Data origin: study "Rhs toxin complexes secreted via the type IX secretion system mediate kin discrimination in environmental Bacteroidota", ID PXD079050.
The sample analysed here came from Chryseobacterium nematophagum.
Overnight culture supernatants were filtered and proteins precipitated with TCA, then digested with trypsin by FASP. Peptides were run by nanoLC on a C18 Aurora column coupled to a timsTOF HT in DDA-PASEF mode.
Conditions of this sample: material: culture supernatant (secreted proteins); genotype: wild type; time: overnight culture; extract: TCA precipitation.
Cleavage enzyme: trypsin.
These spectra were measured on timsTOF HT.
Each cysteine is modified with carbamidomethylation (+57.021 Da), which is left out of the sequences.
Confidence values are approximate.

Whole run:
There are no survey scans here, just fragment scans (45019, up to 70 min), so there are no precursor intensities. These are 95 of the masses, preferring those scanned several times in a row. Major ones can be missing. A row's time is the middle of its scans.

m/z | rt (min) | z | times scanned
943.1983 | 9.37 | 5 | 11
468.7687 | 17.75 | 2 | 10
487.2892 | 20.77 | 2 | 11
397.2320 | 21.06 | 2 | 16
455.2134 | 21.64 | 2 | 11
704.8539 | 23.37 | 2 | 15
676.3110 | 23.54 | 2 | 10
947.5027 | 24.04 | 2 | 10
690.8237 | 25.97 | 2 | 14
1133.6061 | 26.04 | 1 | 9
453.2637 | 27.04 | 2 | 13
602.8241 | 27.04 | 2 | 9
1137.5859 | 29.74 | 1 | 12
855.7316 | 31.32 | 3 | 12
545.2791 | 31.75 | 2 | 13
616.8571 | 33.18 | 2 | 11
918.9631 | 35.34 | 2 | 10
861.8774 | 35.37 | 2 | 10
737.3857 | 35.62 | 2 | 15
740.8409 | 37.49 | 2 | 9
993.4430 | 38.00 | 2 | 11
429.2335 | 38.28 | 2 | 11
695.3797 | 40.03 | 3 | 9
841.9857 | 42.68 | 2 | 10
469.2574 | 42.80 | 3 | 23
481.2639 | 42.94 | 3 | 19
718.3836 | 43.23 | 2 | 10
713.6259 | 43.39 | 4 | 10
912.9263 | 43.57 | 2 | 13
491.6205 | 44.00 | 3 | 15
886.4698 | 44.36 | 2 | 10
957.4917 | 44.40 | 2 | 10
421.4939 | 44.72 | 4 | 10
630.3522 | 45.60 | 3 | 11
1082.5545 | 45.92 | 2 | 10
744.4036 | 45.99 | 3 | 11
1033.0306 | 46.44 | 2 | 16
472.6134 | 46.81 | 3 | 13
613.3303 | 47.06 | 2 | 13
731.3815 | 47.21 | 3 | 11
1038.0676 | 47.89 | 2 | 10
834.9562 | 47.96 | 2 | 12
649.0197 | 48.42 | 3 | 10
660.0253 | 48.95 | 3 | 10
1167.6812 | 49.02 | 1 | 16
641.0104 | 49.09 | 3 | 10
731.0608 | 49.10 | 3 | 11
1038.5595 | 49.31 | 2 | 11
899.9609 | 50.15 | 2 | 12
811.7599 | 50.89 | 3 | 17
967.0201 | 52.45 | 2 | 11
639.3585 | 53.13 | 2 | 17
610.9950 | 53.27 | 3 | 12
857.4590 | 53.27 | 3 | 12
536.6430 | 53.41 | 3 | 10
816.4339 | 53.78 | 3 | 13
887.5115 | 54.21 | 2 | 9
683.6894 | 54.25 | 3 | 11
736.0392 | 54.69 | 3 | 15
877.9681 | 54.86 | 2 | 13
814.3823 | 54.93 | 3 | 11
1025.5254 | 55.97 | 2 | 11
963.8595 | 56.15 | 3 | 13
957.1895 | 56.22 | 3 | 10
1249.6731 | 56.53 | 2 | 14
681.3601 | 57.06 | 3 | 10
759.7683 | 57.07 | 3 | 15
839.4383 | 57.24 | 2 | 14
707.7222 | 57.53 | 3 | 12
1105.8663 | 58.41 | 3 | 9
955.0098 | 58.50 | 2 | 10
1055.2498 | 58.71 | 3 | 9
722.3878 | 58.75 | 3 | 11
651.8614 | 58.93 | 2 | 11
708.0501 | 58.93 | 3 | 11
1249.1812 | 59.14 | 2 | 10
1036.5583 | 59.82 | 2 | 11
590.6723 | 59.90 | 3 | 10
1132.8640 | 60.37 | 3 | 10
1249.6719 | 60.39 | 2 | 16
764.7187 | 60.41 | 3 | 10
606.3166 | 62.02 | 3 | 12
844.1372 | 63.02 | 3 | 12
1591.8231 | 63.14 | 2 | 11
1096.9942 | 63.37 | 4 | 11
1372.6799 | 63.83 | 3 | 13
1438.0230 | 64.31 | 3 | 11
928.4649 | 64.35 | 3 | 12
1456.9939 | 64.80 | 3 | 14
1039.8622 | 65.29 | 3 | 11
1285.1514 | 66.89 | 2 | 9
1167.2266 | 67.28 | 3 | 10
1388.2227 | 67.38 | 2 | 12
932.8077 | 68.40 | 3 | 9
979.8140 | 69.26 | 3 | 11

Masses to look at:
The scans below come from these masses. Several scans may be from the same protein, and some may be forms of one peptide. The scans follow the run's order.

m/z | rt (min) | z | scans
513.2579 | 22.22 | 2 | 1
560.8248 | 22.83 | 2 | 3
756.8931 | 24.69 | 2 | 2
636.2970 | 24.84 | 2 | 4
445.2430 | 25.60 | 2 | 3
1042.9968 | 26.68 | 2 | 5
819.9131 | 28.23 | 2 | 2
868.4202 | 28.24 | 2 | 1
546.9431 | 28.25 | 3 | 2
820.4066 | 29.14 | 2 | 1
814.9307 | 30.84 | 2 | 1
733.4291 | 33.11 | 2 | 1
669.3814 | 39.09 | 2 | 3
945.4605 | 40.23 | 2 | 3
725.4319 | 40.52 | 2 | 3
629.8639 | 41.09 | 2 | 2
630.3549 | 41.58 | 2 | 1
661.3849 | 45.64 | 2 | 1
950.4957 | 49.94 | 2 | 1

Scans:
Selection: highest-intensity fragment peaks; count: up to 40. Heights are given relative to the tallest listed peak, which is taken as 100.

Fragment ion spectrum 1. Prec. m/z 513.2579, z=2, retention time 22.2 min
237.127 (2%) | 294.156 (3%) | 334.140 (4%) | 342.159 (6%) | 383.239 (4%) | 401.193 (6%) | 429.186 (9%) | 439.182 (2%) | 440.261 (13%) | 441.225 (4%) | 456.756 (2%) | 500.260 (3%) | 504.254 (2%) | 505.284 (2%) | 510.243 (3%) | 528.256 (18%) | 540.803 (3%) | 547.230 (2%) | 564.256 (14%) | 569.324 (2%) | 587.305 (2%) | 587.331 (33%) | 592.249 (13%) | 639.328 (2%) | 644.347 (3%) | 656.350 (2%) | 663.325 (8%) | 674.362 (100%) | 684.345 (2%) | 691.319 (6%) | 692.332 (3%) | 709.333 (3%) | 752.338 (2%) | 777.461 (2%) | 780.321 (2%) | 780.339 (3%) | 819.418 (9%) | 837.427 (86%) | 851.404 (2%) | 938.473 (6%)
Sequence: STYSFGHVK [0.99]
Explained peaks: y6 674.362, y7 837.427, y5 587.331, y4 440.261, int. SFGH 429.186, y7-18 819.418, y8 938.473, int. FGH 342.159, int. FGHV 441.225, y3 383.239, b3-18 334.140, b7 780.339, int. GHV 294.156, a7 752.338, y6-18 656.350, precursor-18^2 504.254, b4 439.182

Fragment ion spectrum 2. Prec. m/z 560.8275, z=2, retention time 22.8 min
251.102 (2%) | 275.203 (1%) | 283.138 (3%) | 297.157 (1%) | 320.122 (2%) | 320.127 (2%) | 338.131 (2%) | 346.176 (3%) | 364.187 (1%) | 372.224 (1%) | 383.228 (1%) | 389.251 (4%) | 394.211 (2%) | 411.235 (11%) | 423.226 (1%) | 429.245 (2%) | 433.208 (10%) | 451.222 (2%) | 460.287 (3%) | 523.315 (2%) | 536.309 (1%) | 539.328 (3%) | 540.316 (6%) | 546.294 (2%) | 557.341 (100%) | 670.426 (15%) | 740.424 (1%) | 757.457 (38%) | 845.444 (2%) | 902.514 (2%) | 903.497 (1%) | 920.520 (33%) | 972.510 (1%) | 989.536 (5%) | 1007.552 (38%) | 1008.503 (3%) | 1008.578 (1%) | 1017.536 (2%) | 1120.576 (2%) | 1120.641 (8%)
Sequence: ISYSIPANKK [0.99]
Explained peaks: y5 557.341, y7 757.457, y9 1007.552, y8 920.520, y6 670.426, int. PANK 411.235, b4-18 433.208, precursor 1120.641, y5-17 540.316, y9-18 989.536, y3 389.251, b3-18 346.176, int. PAN 283.138, y4 460.287, b4 451.222, int. SY 251.102, b5-18 546.294, y8-18 902.514, y8-17 903.497, y3-17 372.224, b3 364.187, y7-17 740.424, a4 423.226

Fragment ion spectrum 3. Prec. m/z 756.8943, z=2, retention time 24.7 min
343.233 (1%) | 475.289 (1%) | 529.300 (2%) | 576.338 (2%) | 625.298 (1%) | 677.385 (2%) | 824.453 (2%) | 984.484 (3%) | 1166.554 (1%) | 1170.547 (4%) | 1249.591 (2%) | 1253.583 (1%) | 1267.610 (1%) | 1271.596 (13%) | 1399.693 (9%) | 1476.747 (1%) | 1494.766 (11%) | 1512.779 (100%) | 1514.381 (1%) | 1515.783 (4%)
Sequence: LKTGECFTTQTVK [0.99]
Explained peaks: precursor 1512.779, y11 1271.596, y12 1399.693, y10 1170.547, y8 984.484, y7 824.453, y6 677.385, b11-18 1249.591, y5 576.338, b5 529.300, y11-18 1253.583, b10 1166.554, b11-18^2 625.298, b3 343.233, b11 1267.610, y4 475.289

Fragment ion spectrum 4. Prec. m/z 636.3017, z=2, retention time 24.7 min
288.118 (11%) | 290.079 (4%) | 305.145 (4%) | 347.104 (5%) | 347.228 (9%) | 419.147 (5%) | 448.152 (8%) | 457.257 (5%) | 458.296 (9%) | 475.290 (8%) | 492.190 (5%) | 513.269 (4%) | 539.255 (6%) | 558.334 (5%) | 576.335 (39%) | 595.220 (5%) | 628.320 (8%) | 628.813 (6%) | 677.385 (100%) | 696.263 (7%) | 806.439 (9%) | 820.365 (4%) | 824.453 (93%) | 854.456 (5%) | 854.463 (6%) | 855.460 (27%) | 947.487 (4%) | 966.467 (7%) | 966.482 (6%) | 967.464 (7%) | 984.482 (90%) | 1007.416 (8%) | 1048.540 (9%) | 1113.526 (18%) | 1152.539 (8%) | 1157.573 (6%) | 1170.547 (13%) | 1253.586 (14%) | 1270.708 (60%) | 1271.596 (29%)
Compared with scan 3, the neutral mass is about 241.19 Da lighter. The peaks in common include scan 3's y4, y5, y6, y7, y8 and y10. Shifted by that mass: that scan's b5 to 288.118 (b3 here).
Sequence: TGECFTTQTVK [0.99]
Explained peaks: y6 677.385, y7 824.453, y8 984.482, y5 576.335, precursor 1271.596, y9 1113.526, y10 1170.547, b3 288.118, y7-18 806.439, y3 347.228, y10-18 1152.539, b4 448.152, y4 475.290, y8-17 967.464, y8-18 966.467, b6 696.263, b5 595.220, int. GEC 347.104, int. EC 290.079

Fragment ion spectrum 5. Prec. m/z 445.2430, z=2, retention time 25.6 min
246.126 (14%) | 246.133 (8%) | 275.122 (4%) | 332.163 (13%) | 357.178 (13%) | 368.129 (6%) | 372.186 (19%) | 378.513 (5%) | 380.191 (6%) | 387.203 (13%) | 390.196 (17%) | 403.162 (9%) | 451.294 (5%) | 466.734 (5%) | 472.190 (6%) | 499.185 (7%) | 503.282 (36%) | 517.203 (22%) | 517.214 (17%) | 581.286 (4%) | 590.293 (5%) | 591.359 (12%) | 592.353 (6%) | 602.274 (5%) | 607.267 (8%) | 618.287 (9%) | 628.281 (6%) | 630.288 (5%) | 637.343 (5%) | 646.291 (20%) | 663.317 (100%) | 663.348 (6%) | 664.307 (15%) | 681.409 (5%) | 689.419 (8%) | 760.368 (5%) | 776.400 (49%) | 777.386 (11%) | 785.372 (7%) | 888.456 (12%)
Sequence: IICIENK [0.95]
Explained peaks: y5 663.317, y6 776.400, y4 503.282, y5-17 646.291, y3-18 372.186, y3 390.196, b3 387.203, y5^2 332.163, int. IEN 357.178, int. CIE 403.162, y6-17^2 380.191

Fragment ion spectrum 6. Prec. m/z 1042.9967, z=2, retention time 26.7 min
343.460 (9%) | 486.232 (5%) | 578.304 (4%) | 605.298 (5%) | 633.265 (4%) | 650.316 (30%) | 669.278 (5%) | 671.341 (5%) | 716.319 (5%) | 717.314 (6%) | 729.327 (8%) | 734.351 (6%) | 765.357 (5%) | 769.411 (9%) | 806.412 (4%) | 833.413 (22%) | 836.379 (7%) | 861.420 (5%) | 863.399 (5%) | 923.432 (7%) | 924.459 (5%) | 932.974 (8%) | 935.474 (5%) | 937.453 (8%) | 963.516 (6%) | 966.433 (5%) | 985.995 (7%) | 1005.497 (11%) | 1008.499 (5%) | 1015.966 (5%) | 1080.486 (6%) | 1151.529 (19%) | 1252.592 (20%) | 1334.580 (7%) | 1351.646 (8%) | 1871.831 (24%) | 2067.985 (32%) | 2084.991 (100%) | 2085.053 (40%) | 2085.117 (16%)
Sequence: VIM[Oxidation]SGTEVTAGTTGNPNYEK [0.90]
Explained peaks: precursor 2084.991, y5 650.316, b8 833.413, y12 1252.592, y11 1151.529, b10 1005.497, b8-64 769.411, y13 1351.646, b7 734.351, y10 1080.486, b6 605.298, b7-18 716.319, y17^2 863.399, b5-18 486.232

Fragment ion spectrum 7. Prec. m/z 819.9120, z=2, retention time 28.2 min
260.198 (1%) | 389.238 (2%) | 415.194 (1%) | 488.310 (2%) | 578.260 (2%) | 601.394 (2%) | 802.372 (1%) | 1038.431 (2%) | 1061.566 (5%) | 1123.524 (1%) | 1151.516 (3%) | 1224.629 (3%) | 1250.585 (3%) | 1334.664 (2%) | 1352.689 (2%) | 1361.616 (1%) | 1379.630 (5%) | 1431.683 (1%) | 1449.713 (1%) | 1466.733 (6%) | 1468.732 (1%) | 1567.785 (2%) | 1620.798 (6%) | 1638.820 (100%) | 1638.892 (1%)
Sequence: ATNQYGCKDIVEIK [0.99]
Explained peaks: precursor 1638.820, y12 1466.733, y9 1061.566, b12 1379.630, y10 1224.629, b10 1151.516, b11 1250.585, y11 1352.689, y13 1567.785, b9 1038.431, b5 578.260, y5 601.394, y3 389.238, y4 488.310, y12-17 1449.713, b4 415.194, y2 260.198, a10 1123.524, b12-18 1361.616

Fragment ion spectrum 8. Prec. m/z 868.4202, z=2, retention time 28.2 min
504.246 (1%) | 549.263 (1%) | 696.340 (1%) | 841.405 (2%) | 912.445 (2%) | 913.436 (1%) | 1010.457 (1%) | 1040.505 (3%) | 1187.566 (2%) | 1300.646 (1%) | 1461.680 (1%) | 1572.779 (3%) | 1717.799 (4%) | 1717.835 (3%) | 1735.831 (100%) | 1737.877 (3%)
Sequence: YGSQLFQADKSNSYK [0.90]
Explained peaks: precursor 1735.831, y14 1572.779, y9 1040.505, y10 1187.566, y8 912.445, y7 841.405, y11 1300.646, b5 549.263, b9 1010.457, b6 696.340

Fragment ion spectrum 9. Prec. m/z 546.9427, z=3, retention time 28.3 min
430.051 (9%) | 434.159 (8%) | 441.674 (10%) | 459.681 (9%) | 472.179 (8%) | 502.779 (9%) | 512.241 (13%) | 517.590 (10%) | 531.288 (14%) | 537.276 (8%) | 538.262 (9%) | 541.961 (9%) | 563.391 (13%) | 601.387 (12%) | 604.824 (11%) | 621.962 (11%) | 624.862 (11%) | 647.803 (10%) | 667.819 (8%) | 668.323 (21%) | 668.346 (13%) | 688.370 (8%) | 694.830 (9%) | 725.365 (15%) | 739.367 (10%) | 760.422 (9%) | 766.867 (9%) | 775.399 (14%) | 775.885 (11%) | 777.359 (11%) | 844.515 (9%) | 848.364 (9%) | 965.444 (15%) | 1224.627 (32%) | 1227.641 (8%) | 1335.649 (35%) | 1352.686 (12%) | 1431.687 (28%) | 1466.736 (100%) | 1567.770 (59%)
The same neutral mass as scan 7, at another charge and at about the same time. Recurring here: that scan's y5, y10, y11, y12 and y13.
Sequence: ATNQYGCKDIVEIK [0.99]
Explained peaks: y12 1466.736, y13 1567.770, y11-17 1335.649, y10 1224.627, y12-17^2 725.365, y9^2 531.288, y13-18^2 775.399, y11-17^2 668.346, y11 1352.686, y5 601.387, y13-17^2 775.885, y8^2 502.779, y7 844.515

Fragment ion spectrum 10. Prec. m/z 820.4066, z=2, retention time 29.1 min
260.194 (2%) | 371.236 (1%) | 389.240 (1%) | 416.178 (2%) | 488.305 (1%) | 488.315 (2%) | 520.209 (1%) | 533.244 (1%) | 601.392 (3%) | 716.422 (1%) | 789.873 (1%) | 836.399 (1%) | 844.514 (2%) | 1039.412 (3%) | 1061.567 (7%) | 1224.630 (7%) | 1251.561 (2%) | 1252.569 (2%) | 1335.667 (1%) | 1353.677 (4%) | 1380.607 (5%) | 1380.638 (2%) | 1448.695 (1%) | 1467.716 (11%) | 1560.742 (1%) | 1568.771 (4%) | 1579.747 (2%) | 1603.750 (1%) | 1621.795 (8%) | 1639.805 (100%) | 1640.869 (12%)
Relative to scan 7, the neutral mass is about 0.99 Da heavier. Recurring here: scan 7's y2, y3, y4, y5, y9 and y10. Moved by the same mass: that scan's b4 to 416.178, b9 to 1039.412, b11 to 1251.561, b12 to 1380.607, y11 to 1353.677.
Sequence: ATNQ[Deamidated]YGCKDIVEIK [0.95]; or ATN[Deamidated]QYGCKDIVEIK [0.05]
Too few site-determining ions to place the modification firmly.
Explained peaks for the leading candidate: precursor 1639.805, y12 1467.716, y10 1224.630, y9 1061.567, b12 1380.607, y11 1353.677, y13 1568.771, b9 1039.412, y5 601.392, b11 13C 1252.569, b11 1251.561, b4 416.178, y2 260.194, y7 844.514, y6 716.422, y11-18 1335.667, y4 488.305, y3 389.240, b9^2 520.209

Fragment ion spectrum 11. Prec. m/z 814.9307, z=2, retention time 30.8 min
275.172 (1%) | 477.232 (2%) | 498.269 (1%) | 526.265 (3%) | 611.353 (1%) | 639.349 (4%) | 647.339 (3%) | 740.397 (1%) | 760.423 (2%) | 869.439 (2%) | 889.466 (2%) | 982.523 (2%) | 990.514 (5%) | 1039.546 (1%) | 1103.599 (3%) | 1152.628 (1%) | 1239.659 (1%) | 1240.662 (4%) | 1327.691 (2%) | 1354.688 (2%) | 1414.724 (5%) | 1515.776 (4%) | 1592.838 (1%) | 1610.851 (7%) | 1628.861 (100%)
Sequence: ITSSHLTELGLSDQK [0.99]
Explained peaks: precursor 1628.861, y9 990.514, y13 1414.724, y14 1515.776, b6 639.349, y11 1240.662, y6 647.339, y10 1103.599, b5 526.265, y7 760.423, b8 869.439, y4 477.232, y12 1327.691, b9 982.523, b13 1354.688, y8 889.466, b10 1039.546, a5 498.269, b7 740.397, b11 1152.628, b12 1239.659, y2 275.172, a6 611.353

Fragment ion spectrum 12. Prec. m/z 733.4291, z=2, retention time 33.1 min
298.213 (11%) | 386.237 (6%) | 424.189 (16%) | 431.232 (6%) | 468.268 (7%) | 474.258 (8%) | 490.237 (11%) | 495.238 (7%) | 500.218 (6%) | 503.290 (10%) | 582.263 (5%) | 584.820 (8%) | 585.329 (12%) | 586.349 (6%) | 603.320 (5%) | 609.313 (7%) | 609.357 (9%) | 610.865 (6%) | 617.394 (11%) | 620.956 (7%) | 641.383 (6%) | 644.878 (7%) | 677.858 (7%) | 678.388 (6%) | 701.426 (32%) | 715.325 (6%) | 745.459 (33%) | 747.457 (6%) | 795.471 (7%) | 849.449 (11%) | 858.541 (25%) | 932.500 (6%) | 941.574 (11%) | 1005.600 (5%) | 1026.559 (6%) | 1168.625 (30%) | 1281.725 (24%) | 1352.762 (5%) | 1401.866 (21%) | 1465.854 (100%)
Sequence: IAIYM[Oxidation]IQTIQKK [0.99]
Explained peaks: y6 745.459, precursor-64^2 701.426, y9 1168.625, y7 858.541, y10 1281.725, int. IYM[Oxidation] 424.189, y8-64 941.574, y5 617.394, b3 298.213, b7 849.449, y8^2 503.290, y9^2 584.820, y3-17 386.237, b8-18 932.500, y11 1352.762

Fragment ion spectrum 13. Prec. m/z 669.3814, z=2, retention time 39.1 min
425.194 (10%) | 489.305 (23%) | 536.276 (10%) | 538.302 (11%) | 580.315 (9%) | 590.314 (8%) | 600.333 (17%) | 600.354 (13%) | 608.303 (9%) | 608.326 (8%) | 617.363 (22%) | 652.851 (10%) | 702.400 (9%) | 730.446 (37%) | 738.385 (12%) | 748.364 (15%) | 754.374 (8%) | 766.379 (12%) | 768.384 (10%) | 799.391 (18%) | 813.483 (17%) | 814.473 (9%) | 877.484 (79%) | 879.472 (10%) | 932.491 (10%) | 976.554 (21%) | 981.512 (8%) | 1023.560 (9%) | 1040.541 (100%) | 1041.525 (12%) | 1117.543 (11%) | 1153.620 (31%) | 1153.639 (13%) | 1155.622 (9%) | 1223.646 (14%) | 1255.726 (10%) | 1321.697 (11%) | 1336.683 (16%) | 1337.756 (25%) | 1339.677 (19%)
Against scan 12, the neutral mass is about 128.10 Da lighter. Moved by the same mass: that scan's y5 to 489.305 (y4 here), y6 to 617.363 (y5 here), y7 to 730.446 (y6 here), y9 to 1040.541 (y8 here), y10 to 1153.620 (y9 here).
Sequence: IAIYM[Oxidation]IQTIQK [0.99]
Explained peaks: y8 1040.541, y7 877.484, y6 730.446, y9 1153.620, precursor 1337.756, y4 489.305, y5 617.363, y5-17 600.333, y7-64 813.483, b8-18 932.491, b5 608.303, a5 580.315

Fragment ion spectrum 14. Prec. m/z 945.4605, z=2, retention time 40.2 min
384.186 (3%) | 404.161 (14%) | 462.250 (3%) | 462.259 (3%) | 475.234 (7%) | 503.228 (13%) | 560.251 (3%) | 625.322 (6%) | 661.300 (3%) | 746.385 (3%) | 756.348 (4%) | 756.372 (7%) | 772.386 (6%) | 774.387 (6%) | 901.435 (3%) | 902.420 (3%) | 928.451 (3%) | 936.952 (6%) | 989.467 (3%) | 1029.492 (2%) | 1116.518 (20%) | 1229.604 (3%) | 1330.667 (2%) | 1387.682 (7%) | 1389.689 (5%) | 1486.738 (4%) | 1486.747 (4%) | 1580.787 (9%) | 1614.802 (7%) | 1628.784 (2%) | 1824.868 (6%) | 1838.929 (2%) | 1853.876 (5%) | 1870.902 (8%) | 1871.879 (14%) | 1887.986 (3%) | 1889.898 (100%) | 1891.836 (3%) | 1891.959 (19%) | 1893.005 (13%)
Sequence: M[Oxidation]QQVGTISQEFYTDVK [0.99]
Explained peaks: precursor 1889.898, y9 1116.518, b3 404.161, b4 503.228, b7-18 756.372, a4 475.234, y12 1387.682, y14 1614.802, y6 772.386, precursor-17^2 936.952, b7 774.387, y5 625.322, y13 1486.738, b5 560.251, y7 901.435, b6 661.300, y10 1229.604, a7 746.385, y4 462.259, b9 989.467, y8 1029.492, y11 1330.667

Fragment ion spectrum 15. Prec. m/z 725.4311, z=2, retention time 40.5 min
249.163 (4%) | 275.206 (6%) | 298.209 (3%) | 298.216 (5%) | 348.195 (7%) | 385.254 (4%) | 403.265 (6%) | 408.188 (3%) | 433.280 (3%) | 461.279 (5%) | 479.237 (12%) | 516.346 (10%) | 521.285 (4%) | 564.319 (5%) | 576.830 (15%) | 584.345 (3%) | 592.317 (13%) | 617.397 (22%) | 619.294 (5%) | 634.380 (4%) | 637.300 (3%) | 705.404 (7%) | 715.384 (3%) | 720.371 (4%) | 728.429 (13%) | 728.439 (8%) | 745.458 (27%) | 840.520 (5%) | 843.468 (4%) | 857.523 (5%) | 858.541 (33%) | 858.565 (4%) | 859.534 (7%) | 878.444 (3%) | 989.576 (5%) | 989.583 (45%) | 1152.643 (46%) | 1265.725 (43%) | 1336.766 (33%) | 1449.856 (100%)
Relative to scan 12, the neutral mass is about 16.00 Da lighter. The peaks in common include that scan's b3, y5, y6 and y7. Shifted by that mass, divided by the ion's charge: that scan's y9 to 1152.643, y9^2 to 576.830, y10 to 1265.725, y11 to 1336.766.
Sequence: IAIYMIQTIQKK [0.99]
Explained peaks: precursor 1449.856, y9 1152.643, y8 989.583, y10 1265.725, y7 858.541, y11 1336.766, y6 745.458, y5 617.397, y9^2 576.830, y6-17 728.429, b5 592.317, y4 516.346, b6 705.404, y3 403.265, y2 275.206, b3 298.216, a5 564.319, b4 461.279, y7-18 840.520, y3-18 385.254, a4 433.280

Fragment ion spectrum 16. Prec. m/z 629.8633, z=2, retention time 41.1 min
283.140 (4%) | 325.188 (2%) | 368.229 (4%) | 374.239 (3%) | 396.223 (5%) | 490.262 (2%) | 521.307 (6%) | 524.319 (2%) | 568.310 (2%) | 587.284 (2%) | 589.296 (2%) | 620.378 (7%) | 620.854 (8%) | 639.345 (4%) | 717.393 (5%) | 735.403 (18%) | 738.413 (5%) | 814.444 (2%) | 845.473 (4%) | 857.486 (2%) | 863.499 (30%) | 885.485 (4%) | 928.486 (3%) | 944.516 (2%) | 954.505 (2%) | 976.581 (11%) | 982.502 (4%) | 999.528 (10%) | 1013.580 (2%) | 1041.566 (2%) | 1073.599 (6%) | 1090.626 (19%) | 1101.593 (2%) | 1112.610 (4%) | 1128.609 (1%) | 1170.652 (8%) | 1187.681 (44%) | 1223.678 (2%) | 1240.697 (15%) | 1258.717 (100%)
Sequence: APNIKDVFNLK [0.99]
Explained peaks: precursor 1258.717, y10 1187.681, y7 863.499, y9 1090.626, y6 735.403, y8 976.581, b9 999.528, precursor-18^2 620.854, y10-17 1170.652, y5 620.378, y4 521.307, y9-17 1073.599, b7 738.413, b4 396.223, y6-18 717.393, b6 639.345, b8 885.485, a4 368.229, b3 283.140, b9-17 982.502, b10 1112.610, y3 374.239, int. PNI 325.188, int. PNIKD 568.310, b5 524.319, a8 857.486

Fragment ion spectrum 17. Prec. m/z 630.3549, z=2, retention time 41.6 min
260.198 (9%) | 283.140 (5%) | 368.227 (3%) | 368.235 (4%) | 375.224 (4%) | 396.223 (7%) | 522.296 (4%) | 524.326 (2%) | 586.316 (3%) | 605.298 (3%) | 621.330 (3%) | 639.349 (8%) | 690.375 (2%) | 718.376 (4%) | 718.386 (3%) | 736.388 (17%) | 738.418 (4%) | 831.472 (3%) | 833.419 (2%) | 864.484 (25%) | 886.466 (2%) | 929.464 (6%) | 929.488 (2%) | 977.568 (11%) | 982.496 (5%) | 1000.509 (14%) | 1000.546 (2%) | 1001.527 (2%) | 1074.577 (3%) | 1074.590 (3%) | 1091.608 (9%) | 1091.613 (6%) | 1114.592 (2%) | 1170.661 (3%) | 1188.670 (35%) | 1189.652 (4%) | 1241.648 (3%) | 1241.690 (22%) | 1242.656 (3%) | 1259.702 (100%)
Relative to scan 16, this peptide measures about 0.98 Da heavier. The peaks in common include scan 16's b3, b4, b5, b6 and b7. Moved by the same mass: that scan's b9 to 1000.509, y3 to 375.224, y4 to 522.296, y6 to 736.388, y7 to 864.484.
Sequence: APNIKDVFN[Deamidated]LK [0.99]
Explained peaks: precursor 1259.702, y10 1188.670, y7 864.484, y6 736.388, b9 1000.509, y8 977.568, y9 1091.608, y2 260.198, b6 639.349, b4 396.223, b9-18 982.496, b3 283.140, y6-18 718.376, y4 522.296, y3 375.224, b7 738.418, y10-17^2 586.316, y10-18 1170.661, y9-17 1074.577, b6-18 621.330, b5 524.326

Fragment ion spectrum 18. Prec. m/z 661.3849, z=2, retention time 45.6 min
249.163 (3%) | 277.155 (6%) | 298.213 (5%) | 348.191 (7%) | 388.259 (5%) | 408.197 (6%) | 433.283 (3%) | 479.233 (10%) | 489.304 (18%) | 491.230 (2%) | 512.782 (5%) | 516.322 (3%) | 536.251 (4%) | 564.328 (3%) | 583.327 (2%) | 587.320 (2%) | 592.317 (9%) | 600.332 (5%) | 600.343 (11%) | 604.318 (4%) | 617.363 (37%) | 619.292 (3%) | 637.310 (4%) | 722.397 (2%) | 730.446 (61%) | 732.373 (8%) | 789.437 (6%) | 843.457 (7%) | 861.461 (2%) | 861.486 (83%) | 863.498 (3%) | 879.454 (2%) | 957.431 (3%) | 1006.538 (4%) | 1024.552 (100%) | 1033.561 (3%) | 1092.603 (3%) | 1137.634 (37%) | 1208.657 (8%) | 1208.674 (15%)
Against scan 13, this peptide measures about 15.99 Da lighter. Shared peaks include scan 13's y4, y5 and y6. Shifted by that mass: that scan's b5 to 592.317, y7 to 861.486, y8 to 1024.552, y9 to 1137.634.
Sequence: IAIYMIQTIQK [0.99]
Explained peaks: y8 1024.552, y7 861.486, y6 730.446, y9 1137.634, y5 617.363, y4 489.304, y10 1208.674, int. AIYM 479.233, b5 592.317, int. AIY 348.191, int. IYM 408.197, int. IY 277.155, b3 298.213, y5-17 600.332, y3 388.259, y8^2 512.782, int. YMIQ 536.251, y8-18 1006.538

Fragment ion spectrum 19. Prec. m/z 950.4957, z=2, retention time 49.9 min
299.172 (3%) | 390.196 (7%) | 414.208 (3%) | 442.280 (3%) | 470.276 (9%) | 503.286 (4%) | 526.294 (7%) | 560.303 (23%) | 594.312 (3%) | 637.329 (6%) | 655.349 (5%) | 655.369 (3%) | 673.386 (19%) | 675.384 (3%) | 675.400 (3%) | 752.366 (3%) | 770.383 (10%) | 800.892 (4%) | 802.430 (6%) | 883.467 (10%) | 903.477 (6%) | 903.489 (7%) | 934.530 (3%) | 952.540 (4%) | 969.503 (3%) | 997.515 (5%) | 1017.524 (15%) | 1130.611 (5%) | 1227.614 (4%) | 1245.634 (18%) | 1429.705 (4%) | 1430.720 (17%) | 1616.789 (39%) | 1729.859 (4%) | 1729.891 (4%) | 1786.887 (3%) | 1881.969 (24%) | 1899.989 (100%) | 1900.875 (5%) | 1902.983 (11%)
Sequence: LGIWGQDINTEIGLENK [0.99]
Explained peaks: precursor 1899.989, y14 1616.789, y5 560.303, y6 673.386, y11 1245.634, y13 1430.720, y9 1017.524, b7 770.383, b8 883.467, b4 470.276, y3 390.196, y8 903.477, y7 802.430, y10 1130.611, b6 655.349, b9 997.515, b11 1227.614, y4 503.286, y15 1729.891, y16 1786.887, y6-18 655.369, b7-18 752.366, a4 442.280

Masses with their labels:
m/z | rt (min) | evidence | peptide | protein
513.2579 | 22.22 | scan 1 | STYSFGHVK | Uncharacterized protein (A0A3M7L745)
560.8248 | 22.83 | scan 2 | ISYSIPANKK | Uncharacterized protein (A0A3M7L745)
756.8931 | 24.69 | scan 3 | LKTGECFTTQTVK | Gliding motility-associated C-terminal domain-containing protein (A0A3M7LHI1)
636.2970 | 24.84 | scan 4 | TGECFTTQTVK | Gliding motility-associated C-terminal domain-containing protein (A0A3M7LHI1)
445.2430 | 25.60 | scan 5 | IICIENK | Gliding motility-associated C-terminal domain-containing protein (A0A3M7LHI1)
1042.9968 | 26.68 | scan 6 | VIM[Oxidation]SGTEVTAGTTGNPNYEK | Uncharacterized protein (A0A3M7L745)
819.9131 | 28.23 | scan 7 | ATNQYGCKDIVEIK | Gliding motility-associated C-terminal domain-containing protein (A0A3M7LHI1)
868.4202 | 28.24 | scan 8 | YGSQLFQADKSNSYK | Gliding motility-associated C-terminal domain-containing protein (A0A3M7LHI1)
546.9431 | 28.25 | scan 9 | ATNQYGCKDIVEIK | Gliding motility-associated C-terminal domain-containing protein (A0A3M7LHI1)
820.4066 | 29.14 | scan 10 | ATNQ[Deamidated]YGCKDIVEIK (site uncertain) | Gliding motility-associated C-terminal domain-containing protein (A0A3M7LHI1)
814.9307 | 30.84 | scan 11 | ITSSHLTELGLSDQK | Uncharacterized protein (A0A3M7L745)
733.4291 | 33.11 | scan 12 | IAIYM[Oxidation]IQTIQKK | Uncharacterized protein (A0A3M7L745)
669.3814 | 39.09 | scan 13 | IAIYM[Oxidation]IQTIQK | Uncharacterized protein (A0A3M7L745)
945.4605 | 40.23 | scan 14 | M[Oxidation]QQVGTISQEFYTDVK | Uncharacterized protein (A0A3M7L745)
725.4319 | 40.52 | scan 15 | IAIYMIQTIQKK | Uncharacterized protein (A0A3M7L745)
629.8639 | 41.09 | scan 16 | APNIKDVFNLK | Uncharacterized protein (A0A3M7L745)
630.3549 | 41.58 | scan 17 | APNIKDVFN[Deamidated]LK | Uncharacterized protein (A0A3M7L745)
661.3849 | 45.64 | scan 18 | IAIYMIQTIQK | Uncharacterized protein (A0A3M7L745)
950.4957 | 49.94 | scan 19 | LGIWGQDINTEIGLENK | Uncharacterized protein (A0A3M7L745)

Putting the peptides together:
- Scans 1, 2, 6, 11, 12, 13, 14, 15, 16, 17, 18 and 19: 9 peptides of Uncharacterized protein (D1632_13190, A0A3M7L745). These scans cover residues 76-84, 87-101, 165-184, 210-226, 243-264, 305-320 and 332-342 of its 342 residues.
- Scans 3, 4, 5, 7, 8, 9 and 10: 5 peptides of Gliding motility-associated C-terminal domain-containing protein (D1632_03320, A0A3M7LHI1). These scans cover residues 358-371, 476-482, 517-529 and 638-652 of its 695 residues.